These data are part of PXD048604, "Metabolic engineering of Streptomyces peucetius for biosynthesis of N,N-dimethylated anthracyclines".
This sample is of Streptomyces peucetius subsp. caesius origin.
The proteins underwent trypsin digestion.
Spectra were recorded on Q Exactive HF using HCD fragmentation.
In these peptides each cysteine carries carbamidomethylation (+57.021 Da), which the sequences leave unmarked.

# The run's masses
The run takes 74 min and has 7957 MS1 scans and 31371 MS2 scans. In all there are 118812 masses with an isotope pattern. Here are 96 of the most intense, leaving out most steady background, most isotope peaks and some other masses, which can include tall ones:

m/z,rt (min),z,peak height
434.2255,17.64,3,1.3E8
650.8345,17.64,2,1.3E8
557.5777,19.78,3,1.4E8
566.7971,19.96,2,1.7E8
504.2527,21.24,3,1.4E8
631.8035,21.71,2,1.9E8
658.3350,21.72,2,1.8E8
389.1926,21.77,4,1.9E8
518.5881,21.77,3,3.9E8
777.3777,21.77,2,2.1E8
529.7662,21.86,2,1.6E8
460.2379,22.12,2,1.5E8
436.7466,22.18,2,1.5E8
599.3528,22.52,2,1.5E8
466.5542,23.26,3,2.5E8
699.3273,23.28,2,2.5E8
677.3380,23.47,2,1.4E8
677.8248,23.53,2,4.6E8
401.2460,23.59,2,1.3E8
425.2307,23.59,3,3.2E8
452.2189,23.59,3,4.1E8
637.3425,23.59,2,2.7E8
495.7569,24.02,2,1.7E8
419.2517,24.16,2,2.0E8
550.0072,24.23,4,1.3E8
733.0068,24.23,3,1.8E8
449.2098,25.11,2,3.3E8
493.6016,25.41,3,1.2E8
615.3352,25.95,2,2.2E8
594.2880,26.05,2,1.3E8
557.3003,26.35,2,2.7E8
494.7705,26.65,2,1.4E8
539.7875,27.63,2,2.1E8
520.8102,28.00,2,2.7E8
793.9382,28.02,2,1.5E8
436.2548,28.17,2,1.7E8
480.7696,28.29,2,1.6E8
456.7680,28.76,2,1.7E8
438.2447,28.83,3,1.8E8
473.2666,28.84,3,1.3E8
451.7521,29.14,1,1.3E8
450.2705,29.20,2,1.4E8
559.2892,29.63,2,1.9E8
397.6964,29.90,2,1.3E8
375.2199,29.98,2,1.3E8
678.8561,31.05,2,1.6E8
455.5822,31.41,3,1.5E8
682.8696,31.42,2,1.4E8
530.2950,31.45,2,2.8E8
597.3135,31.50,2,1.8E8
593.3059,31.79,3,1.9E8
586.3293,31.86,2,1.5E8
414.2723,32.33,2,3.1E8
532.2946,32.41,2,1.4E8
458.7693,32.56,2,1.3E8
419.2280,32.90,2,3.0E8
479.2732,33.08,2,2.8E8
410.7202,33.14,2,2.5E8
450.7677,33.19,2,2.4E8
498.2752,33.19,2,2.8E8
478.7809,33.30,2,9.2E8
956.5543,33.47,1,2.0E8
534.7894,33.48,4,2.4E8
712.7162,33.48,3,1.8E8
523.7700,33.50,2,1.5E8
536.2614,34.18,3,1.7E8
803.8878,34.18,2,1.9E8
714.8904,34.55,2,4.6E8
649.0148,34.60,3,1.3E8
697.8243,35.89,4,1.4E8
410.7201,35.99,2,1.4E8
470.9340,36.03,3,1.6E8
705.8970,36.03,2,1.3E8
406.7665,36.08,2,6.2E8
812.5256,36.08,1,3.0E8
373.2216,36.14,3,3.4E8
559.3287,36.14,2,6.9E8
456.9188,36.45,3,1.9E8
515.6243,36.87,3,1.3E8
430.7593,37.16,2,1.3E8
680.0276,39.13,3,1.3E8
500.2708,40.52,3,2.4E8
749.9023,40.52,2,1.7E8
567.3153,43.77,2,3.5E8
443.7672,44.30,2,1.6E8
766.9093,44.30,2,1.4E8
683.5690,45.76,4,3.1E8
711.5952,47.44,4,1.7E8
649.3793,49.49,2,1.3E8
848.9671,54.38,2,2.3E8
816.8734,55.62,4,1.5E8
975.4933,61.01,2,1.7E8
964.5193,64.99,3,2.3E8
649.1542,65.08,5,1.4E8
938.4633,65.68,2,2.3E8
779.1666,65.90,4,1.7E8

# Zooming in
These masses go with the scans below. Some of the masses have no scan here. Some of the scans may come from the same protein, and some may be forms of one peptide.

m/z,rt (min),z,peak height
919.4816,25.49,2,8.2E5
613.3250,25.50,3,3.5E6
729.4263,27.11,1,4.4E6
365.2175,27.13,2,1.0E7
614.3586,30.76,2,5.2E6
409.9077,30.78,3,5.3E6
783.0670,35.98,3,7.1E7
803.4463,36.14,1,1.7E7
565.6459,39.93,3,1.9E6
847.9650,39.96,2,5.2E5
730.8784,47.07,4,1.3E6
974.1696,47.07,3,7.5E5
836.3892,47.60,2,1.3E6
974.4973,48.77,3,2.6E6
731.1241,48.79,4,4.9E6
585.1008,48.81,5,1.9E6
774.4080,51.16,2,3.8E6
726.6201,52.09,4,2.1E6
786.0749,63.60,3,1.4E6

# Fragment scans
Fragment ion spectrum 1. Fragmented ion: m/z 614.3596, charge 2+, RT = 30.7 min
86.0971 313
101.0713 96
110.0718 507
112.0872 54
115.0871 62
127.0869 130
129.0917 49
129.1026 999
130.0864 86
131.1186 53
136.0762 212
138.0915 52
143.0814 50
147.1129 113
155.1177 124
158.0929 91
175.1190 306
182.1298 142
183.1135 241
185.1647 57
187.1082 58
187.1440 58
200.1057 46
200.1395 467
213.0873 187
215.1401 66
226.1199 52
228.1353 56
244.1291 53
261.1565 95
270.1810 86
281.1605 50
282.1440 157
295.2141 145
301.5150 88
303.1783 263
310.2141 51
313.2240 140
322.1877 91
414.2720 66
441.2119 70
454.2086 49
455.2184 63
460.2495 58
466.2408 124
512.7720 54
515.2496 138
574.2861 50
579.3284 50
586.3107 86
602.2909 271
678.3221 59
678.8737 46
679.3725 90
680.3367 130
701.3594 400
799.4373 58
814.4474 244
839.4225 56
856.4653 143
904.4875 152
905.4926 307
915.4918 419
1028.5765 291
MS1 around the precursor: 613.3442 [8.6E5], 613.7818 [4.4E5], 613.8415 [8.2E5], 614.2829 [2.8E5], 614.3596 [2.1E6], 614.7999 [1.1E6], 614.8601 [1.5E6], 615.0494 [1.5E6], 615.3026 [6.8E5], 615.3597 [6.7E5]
ID: AKLTIVSPDAGR (confidence 99%)
Annotation: immonium L/I = 86.0971; immonium R-NH3 = 112.0872; y1-NH3 = 158.0929; y1 = 175.1190; b2-H2O = 182.1298; b2-NH3 = 183.1135; int VS = 187.1082; int LT-CO = 187.1440; b2 = 200.1395; int PD = 213.0873; int LT = 215.1401; b3-H2O = 295.2141; y3 = 303.1783; b3 = 313.2240; b4 = 414.2720; y6 = 602.2909; y7 = 701.3594; y8 = 814.4474; y9 = 915.4918; y10 = 1028.5765

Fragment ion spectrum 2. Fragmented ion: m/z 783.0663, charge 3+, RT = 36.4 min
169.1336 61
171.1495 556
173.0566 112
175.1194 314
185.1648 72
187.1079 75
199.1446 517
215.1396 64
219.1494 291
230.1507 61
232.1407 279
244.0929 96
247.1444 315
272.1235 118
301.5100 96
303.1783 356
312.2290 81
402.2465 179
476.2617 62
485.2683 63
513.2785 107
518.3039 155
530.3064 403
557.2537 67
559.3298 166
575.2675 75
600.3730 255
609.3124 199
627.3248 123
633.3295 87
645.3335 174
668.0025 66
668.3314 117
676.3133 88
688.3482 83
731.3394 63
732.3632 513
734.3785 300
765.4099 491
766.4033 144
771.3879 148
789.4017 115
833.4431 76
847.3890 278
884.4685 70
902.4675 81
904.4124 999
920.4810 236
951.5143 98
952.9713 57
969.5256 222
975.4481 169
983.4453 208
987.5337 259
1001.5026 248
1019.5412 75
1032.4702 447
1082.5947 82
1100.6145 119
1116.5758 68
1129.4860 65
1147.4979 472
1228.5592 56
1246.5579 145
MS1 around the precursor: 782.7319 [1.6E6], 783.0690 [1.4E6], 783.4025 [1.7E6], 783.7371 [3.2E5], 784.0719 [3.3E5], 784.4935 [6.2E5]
ID: VFVPPNTTGTQADVSVTDASGKR (confidence 90%)
Annotation: y1 = 175.1194; a2 = 219.1494; b2 = 247.1444; y5 = 518.3039; y6 = 633.3295; y20+++ = 668.0025; y20+++ 13C = 668.3314; y7 = 734.3785; y8 = 833.4431; y9-H2O = 902.4675; y9 = 920.4810; y19++ = 952.9713; y20++ = 1001.5026; y10 = 1019.5412; y11-H2O = 1116.5758
Likely co-fragmented peptide: VVITKDETTIVDGAGDSDQVAGR, 3+, precursor 782.73. Ions: b2 = 199.1446; y2 = 232.1407; y3 = 303.1783; b3 = 312.2290; y4 = 402.2465; y5 = 530.3064; y6 = 645.3335; y7 = 732.3632; y8 = 847.3890; y9 = 904.4124; y10 = 975.4481; b9 = 987.5337; y11 = 1032.4702; b10 = 1100.6145; y12 = 1147.4979; y13 = 1246.5579

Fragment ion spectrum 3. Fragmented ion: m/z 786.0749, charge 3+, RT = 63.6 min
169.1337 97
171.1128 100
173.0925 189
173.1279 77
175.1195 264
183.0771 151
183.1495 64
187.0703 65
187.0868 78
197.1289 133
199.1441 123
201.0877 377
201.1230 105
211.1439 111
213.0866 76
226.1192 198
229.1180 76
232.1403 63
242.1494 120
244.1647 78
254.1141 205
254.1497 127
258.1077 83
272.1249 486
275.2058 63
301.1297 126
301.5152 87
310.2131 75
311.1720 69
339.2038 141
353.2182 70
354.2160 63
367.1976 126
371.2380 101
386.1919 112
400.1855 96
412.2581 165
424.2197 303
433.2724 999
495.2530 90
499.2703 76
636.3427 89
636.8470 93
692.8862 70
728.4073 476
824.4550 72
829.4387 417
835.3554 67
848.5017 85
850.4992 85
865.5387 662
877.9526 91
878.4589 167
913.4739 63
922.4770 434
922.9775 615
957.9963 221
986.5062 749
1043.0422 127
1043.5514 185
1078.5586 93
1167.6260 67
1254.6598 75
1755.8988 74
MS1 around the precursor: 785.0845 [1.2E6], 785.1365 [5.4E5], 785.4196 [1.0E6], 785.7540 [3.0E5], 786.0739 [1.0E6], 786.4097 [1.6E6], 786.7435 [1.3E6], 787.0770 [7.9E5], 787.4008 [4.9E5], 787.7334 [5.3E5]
ID: EAALGAWSDALSGFDGPARLPVR (confidence 99%)
Annotation: int PV-CO = 169.1337; int LG = 171.1128; a2 = 173.0925; int LS-CO = 173.1279; y1 = 175.1195; b2-H2O = 183.0771; int LP-CO = 183.1495; int DA = 187.0703; int PV = 197.1289; b2 = 201.0877; int LS = 201.1230; int LP = 211.1439; int GPA = 226.1192; int ALG = 242.1494; b3-H2O = 254.1141; b3 = 272.1249; int LPV = 310.2131; y3-NH3 = 354.2160; b4-H2O = 367.1976; y3 = 371.2380; b5-H2O = 424.2197; y8++ = 433.2724; b6-H2O = 495.2530; y12++ = 636.3427; y12++ 13C = 636.8470; y13++ = 692.8862; y14++ = 728.4073; y16++ = 829.4387; y8-NH3 = 848.5017; y8 = 865.5387; y17-H2O++ = 913.4739; y17++ = 922.4770; y17++ 13C = 922.9775; y18++ = 957.9963; y19++ = 986.5062; y20++ = 1043.0422; y20++ 13C = 1043.5514; y21++ = 1078.5586; y11-NH3 = 1167.6260; y12-NH3 = 1254.6598

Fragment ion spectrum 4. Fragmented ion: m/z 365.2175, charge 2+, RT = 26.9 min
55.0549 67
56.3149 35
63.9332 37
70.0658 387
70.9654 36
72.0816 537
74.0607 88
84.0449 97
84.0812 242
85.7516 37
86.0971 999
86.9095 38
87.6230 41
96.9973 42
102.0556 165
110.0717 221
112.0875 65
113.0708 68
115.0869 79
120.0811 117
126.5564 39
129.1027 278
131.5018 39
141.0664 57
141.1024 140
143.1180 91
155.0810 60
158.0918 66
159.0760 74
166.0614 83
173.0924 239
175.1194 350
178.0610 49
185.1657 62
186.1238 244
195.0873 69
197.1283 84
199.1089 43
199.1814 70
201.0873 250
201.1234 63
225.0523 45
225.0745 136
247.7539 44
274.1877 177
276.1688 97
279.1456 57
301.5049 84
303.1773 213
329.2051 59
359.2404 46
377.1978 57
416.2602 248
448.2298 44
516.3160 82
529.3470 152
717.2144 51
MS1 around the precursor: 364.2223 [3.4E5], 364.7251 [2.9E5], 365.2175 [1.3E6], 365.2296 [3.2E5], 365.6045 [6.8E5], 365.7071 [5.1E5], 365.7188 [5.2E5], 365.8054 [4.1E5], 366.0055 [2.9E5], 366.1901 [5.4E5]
ID: AELLGAR (confidence 85%)
Source protein: 5-formyltetrahydrofolate cyclo-ligase (OGH68_15005, A0ABY6I742)
Annotation: immonium E-H2O = 84.0449; immonium L/I = 86.0971; immonium E = 102.0556; immonium R-NH3 = 112.0875; y1-NH3 = 158.0918; a2 = 173.0924; y1 = 175.1194; b2 = 201.0873; y3 = 303.1773; y4 = 416.2602; y5 = 529.3470

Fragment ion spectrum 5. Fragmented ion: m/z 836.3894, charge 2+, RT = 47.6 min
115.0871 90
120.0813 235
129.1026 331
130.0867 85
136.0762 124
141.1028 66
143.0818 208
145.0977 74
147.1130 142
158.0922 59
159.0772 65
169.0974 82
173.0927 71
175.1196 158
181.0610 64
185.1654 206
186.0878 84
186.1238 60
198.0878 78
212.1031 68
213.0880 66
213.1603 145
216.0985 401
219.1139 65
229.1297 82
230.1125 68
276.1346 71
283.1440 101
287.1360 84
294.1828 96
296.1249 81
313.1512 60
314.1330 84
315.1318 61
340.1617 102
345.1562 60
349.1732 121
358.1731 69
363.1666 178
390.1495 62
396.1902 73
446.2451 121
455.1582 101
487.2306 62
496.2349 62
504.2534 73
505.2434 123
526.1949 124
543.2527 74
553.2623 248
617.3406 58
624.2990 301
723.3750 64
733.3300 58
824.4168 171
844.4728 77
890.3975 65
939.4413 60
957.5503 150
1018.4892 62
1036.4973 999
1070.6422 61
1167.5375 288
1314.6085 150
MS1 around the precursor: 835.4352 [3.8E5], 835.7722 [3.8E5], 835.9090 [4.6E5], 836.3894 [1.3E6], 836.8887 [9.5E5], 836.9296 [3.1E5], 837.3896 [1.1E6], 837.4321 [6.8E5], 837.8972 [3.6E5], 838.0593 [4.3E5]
ID: AASQFMPDTVAGFSDK (confidence 99%)
Annotation: a2 = 115.0871; immonium F = 120.0813; y1-H2O = 129.1026; y1-NH3 = 130.0867; b2 = 143.0818; y1 = 147.1130; int AS = 159.0772; int SQ-H2O = 198.0878; b3-H2O = 212.1031; int PD = 213.0880; int SQ = 216.0985; b3 = 230.1125; int QF = 276.1346; int ASQ = 287.1360; int PDT-H2O = 296.1249; int PDT = 314.1330; b4-H2O = 340.1617; int SQF-H2O = 345.1562; y3 = 349.1732; b4 = 358.1731; int SQF = 363.1666; b5-H2O = 487.2306; y4 = 496.2349; b5 = 505.2434; y5 = 553.2623; y6 = 624.2990; y7 = 723.3750; b7 = 733.3300; y8 = 824.4168; y9 = 939.4413; y10-H2O = 1018.4892; y10 = 1036.4973; y11 = 1167.5375; y12 = 1314.6085

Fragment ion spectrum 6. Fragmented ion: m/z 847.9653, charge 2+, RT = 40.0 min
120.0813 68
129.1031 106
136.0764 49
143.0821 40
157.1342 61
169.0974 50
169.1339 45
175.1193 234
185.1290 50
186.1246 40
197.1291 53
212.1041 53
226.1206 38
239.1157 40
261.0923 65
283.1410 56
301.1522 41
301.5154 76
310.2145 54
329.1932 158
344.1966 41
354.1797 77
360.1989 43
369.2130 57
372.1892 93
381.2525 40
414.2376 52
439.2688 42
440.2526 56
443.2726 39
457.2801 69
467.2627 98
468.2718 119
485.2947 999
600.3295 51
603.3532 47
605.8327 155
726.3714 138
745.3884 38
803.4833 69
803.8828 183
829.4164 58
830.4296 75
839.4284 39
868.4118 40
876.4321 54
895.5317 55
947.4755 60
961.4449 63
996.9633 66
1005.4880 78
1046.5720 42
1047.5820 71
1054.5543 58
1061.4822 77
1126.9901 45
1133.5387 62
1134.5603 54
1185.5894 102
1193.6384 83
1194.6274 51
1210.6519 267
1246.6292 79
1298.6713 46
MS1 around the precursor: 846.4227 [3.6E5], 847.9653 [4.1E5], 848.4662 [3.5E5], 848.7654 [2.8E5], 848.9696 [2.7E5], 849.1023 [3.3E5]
ID: AAATGLPVLATEDPRGR (confidence 90%)
Annotation: b2 = 143.0821; int LA-CO = 157.1342; int PV-CO = 169.1339; y1 = 175.1193; int LA = 185.1290; a3 = 186.1246; int PV = 197.1291; int AATG = 301.1522; int LPV = 310.2145; a5 = 344.1966; b5-H2O = 354.1797; int TGLP = 369.2130; b5 = 372.1892; int PVLA = 381.2525; b6-H2O = 467.2627; y4-NH3 = 468.2718; y4 = 485.2947; y5 = 600.3295; y11++ = 605.8327; y11-NH3 = 1193.6384; b13 = 1210.6519

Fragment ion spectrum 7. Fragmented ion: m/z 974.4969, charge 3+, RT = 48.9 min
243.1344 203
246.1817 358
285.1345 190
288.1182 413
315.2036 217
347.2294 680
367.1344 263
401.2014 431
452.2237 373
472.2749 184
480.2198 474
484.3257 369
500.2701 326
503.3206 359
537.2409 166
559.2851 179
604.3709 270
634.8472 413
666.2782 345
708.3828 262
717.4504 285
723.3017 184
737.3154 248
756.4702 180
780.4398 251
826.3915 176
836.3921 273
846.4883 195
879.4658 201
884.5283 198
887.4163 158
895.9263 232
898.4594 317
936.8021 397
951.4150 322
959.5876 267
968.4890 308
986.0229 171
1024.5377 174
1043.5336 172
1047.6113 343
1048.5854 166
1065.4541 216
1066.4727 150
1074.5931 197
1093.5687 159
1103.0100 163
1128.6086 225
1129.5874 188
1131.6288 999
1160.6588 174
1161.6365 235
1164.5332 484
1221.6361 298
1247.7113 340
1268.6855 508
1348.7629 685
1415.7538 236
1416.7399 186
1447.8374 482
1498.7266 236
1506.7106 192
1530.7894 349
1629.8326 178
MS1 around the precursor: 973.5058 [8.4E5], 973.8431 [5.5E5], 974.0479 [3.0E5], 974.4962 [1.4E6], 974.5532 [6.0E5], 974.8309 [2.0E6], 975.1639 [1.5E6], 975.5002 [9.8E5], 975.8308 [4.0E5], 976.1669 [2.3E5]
ID: IN(deam)GGHGEAVDNVKVDFHGDLELTGVTVK (confidence 95%)
Annotation: int LE = 243.1344; y2 = 246.1817; int FH = 285.1345; y3 = 347.2294; int N(deam)GGH = 367.1344; int ELTG = 401.2014; a5 = 452.2237; b5 = 480.2198; y5 = 503.3206; b6 = 537.2409; y6 = 604.3709; y12++ = 634.8472; b7 = 666.2782; y13++ = 708.3828; y7 = 717.4504; b8 = 737.3154; b9 = 836.3921; y8 = 846.4883; y16++ = 879.4658; b17-NH3++ = 887.4163; b17++ = 895.9263; y26+++ = 898.4594; y27+++ = 936.8021; b10 = 951.4150; y9 = 959.5876; precursor-H2O+++ = 968.4890; y18++ = 986.0229; y19++ = 1043.5336; b11 = 1065.4541; y10 = 1074.5931; b21++ = 1103.0100; y21++ = 1128.6086; y11 = 1131.6288; b12 = 1164.5332; y23++ = 1221.6361; y12 = 1268.6855; y13 = 1415.7538; b15 = 1506.7106; y14 = 1530.7894; y15 = 1629.8326

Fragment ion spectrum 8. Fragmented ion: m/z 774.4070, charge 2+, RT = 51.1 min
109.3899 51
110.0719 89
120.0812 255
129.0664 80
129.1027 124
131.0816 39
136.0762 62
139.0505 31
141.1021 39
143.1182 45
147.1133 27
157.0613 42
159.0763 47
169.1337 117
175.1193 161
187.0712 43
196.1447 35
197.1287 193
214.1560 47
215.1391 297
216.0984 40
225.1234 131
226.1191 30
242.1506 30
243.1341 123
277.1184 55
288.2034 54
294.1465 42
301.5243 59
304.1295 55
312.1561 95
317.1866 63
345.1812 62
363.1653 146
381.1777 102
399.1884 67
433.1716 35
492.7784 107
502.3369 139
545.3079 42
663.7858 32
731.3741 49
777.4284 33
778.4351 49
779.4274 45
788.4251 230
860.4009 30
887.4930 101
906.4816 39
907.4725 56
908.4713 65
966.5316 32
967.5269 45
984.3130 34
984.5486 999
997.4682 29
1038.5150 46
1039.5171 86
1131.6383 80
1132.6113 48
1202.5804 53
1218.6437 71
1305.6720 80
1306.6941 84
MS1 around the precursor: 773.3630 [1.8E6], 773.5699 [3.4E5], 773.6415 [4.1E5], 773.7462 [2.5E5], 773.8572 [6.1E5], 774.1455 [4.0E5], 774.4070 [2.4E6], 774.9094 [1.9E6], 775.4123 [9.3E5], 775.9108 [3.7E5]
ID: EISSFPVGNDITLR (confidence 99%)
Annotation: immonium F = 120.0812; int PV-CO = 169.1337; y1 = 175.1193; int PV = 197.1287; a2 = 215.1391; b2-H2O = 225.1234; b2 = 243.1341; y2 = 288.2034; b3-H2O = 312.1561; b4-H2O = 399.1884; y9++ = 492.7784; y4 = 502.3369; y7 = 788.4251; y8 = 887.4930; y9-H2O = 966.5316; y9-NH3 = 967.5269; y9 = 984.5486; y11 = 1218.6437; y12 = 1305.6720

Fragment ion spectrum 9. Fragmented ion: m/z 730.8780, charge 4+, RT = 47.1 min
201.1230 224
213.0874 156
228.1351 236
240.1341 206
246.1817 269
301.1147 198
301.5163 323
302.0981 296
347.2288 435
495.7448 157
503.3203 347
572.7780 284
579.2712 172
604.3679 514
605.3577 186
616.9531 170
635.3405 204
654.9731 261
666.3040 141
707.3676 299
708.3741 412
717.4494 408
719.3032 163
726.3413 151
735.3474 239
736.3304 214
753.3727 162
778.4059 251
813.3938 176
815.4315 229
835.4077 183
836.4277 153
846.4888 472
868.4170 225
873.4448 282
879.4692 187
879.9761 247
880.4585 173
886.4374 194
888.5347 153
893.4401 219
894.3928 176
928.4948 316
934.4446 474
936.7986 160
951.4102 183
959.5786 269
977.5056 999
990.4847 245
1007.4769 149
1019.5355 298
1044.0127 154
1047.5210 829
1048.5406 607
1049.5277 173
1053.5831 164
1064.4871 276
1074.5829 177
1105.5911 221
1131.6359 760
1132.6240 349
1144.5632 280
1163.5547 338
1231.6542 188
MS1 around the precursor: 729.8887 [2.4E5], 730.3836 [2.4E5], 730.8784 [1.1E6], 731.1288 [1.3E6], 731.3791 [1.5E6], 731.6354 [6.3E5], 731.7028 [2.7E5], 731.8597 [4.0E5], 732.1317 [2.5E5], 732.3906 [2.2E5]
Compared with scan 7, the neutral mass is about 0.99 Da lighter. Shared peaks include scan 7's y6, y7, y8, y9, y10, y11, y13++ and y16++. Moved by the same mass: scan 7's b8 to 736.3304, b9 to 835.4077, b11 to 1064.4871, b12 to 1163.5547.
ID: INGGHGEAVDNVKVDFHGDLELTGVTVK (confidence 99%)
Annotation: int VT = 201.1230; b2 = 228.1351; y2 = 246.1817; y3 = 347.2288; y5 = 503.3203; y6 = 604.3679; y13++ = 708.3741; y7 = 717.4494; b8-NH3 = 719.3032; b21+++ = 735.3474; b8 = 736.3304; b15++ = 753.3727; y15++ = 815.4315; b9 = 835.4077; y8 = 846.4888; y16++ = 879.4692; y16++ 13C = 879.9761; b17-H2O++ = 886.4374; y9 = 959.5786; y18-NH3++ = 977.5056; b11 = 1064.4871; y10 = 1074.5829; y11 = 1131.6359; b12 = 1163.5547

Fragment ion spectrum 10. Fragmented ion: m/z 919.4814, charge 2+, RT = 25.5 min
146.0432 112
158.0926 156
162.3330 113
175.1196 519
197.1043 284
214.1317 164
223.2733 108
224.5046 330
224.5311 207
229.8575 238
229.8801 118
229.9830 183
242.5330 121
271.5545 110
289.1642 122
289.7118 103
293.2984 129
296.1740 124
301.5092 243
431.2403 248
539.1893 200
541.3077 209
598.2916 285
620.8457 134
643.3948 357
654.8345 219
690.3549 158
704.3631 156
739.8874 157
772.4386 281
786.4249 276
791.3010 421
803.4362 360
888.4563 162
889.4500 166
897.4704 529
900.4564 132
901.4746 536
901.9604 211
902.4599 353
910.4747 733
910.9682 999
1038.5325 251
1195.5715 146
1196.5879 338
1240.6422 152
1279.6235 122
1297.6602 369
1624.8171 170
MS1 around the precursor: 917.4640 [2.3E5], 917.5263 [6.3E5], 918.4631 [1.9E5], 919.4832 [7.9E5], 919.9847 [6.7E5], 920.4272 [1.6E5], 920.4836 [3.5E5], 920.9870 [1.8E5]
ID: GRVVETGTHEELVAAGGR (confidence 99%)
Annotation: y1-NH3 = 158.0926; y1 = 175.1196; b2-NH3 = 197.1043; b2 = 214.1317; y3 = 289.1642; b3-NH3 = 296.1740; y5 = 431.2403; b5 = 541.3077; b11++ = 598.2916; y7 = 643.3948; b12++ = 654.8345; b13++ = 704.3631; b14++ = 739.8874; y8 = 772.4386; y9 = 901.4746; precursor-H2O++ = 910.4747; precursor-NH3++ = 910.9682; y10 = 1038.5325; b11 = 1195.5715; y12 = 1196.5879; y13-H2O = 1279.6235; y13 = 1297.6602; y16 = 1624.8171

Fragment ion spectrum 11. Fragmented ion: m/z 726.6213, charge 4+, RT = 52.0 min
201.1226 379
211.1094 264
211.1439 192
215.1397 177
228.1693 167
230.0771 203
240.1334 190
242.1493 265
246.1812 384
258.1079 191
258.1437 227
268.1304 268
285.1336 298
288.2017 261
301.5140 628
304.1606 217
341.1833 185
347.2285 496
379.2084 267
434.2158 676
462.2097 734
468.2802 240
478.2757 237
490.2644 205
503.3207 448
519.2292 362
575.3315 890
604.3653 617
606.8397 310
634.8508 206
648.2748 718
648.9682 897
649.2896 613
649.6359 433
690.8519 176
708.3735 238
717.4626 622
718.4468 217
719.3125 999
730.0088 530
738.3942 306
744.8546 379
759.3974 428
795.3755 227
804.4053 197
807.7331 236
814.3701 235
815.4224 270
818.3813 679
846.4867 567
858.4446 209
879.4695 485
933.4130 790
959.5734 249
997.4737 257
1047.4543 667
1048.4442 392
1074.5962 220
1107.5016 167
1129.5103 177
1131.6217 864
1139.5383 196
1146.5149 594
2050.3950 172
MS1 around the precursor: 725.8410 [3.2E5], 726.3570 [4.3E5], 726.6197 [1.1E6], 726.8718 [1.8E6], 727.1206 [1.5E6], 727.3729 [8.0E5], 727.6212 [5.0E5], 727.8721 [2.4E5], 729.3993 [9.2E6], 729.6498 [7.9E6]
Compared with scan 9, this peptide measures about 17.03 Da lighter. Recurring here: scan 9's y7, y8, y9, y10, y11, y13++, y15++ and y16++. Moved by the same mass: that scan's b2 to 211.1094, b8 to 719.3125, b9 to 818.3813, b11 to 1047.4543, b12 to 1146.5149.
ID: IN(-nh3)GGHGEAVDNVKVDFHGDLELTGVTVK (confidence 70%)
Annotation: int VT = 201.1226; b2 = 211.1094; y4-NH3++ = 215.1397; y2-H2O = 228.1693; int DN = 230.0771; a3 = 240.1334; y2 = 246.1812; int GEA = 258.1079; int TGV = 258.1437; b3 = 268.1304; int FH = 285.1336; y3 = 347.2285; a5 = 434.2158; b5 = 462.2097; int KVDF = 490.2644; y5 = 503.3207; b6 = 519.2292; y6 = 604.3653; y12++ = 634.8508; b7 = 648.2748; b19+++ = 648.9682; y13++ = 708.3735; y7 = 717.4626; b8 = 719.3125; b15++ = 744.8546; y15++ = 815.4224; b9 = 818.3813; y8 = 846.4867; y16++ = 879.4695; b10 = 933.4130; y9 = 959.5734; b11 = 1047.4543; y10 = 1074.5962; b12-NH3 = 1129.5103; y11 = 1131.6217; b12 = 1146.5149

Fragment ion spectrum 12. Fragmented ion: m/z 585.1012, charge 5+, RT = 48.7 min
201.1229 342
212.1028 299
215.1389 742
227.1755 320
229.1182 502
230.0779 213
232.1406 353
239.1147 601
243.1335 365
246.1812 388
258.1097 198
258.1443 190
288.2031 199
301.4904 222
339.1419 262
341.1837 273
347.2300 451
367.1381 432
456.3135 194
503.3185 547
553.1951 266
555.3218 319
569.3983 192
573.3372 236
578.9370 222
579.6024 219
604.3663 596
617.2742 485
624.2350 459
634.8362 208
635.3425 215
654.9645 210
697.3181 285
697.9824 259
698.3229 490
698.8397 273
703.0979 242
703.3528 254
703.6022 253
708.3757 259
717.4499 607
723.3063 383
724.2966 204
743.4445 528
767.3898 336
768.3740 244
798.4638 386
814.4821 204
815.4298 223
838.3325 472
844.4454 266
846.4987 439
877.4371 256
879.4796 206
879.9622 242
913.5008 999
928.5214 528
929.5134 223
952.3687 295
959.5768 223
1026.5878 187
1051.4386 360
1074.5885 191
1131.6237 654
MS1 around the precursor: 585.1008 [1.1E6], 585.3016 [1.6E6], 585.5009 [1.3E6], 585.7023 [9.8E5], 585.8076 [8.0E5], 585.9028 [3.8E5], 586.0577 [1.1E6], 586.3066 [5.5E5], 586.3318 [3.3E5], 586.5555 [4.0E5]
Same neutral mass as scan 7, at another charge and at about the same time. The peaks in common include scan 7's y7, y8, y9, y10, y11, y12++, y13++ and y16++.
ID: IN(deam)GGHGEAVDNVKVDFHGDLELTGVTVK (confidence 85%)
Annotation: a2 = 201.1229; y4-NH3++ = 215.1389; b2 = 229.1182; int N(deam)GG = 230.0779; y2 = 246.1812; int GEA = 258.1097; a3 = 258.1443; y3 = 347.2300; int N(deam)GGH = 367.1381; y5 = 503.3185; y6 = 604.3663; y12++ = 634.8362; y12++ 13C = 635.3425; b19+++ = 654.9645; y13++ = 708.3757; y7 = 717.4499; y15++ = 815.4298; y8 = 846.4987; y16++ = 879.4796; y9 = 959.5768; y10 = 1074.5885; y11 = 1131.6237

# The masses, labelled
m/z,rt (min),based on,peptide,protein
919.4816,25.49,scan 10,GRVVETGTHEELVAAGGR,-
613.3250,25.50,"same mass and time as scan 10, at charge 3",GRVVETGTHEELVAAGGR,-
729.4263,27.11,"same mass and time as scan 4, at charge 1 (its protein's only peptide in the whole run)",AELLGAR,5-formyltetrahydrofolate cyclo-ligase (A0ABY6I742) (rests on one peptide)
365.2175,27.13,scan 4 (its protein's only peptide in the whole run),AELLGAR,5-formyltetrahydrofolate cyclo-ligase (A0ABY6I742) (rests on one peptide)
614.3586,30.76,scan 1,AKLTIVSPDAGR,-
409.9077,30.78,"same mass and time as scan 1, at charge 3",AKLTIVSPDAGR,-
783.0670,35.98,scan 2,VFVPPNTTGTQADVSVTDASGKR,-
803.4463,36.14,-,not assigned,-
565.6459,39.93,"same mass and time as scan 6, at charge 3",AAATGLPVLATEDPRGR,-
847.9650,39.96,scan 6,AAATGLPVLATEDPRGR,-
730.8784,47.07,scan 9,INGGHGEAVDNVKVDFHGDLELTGVTVK,-
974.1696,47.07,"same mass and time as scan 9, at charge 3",INGGHGEAVDNVKVDFHGDLELTGVTVK,-
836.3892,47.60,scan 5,AASQFMPDTVAGFSDK,-
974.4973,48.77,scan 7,IN(deam)GGHGEAVDNVKVDFHGDLELTGVTVK,-
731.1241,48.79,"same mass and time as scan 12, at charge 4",IN(deam)GGHGEAVDNVKVDFHGDLELTGVTVK,-
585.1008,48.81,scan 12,IN(deam)GGHGEAVDNVKVDFHGDLELTGVTVK,-
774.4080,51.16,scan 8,EISSFPVGNDITLR,-
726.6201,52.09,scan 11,IN(-nh3)GGHGEAVDNVKVDFHGDLELTGVTVK (uncertain),-
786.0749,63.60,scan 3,EAALGAWSDALSGFDGPARLPVR,-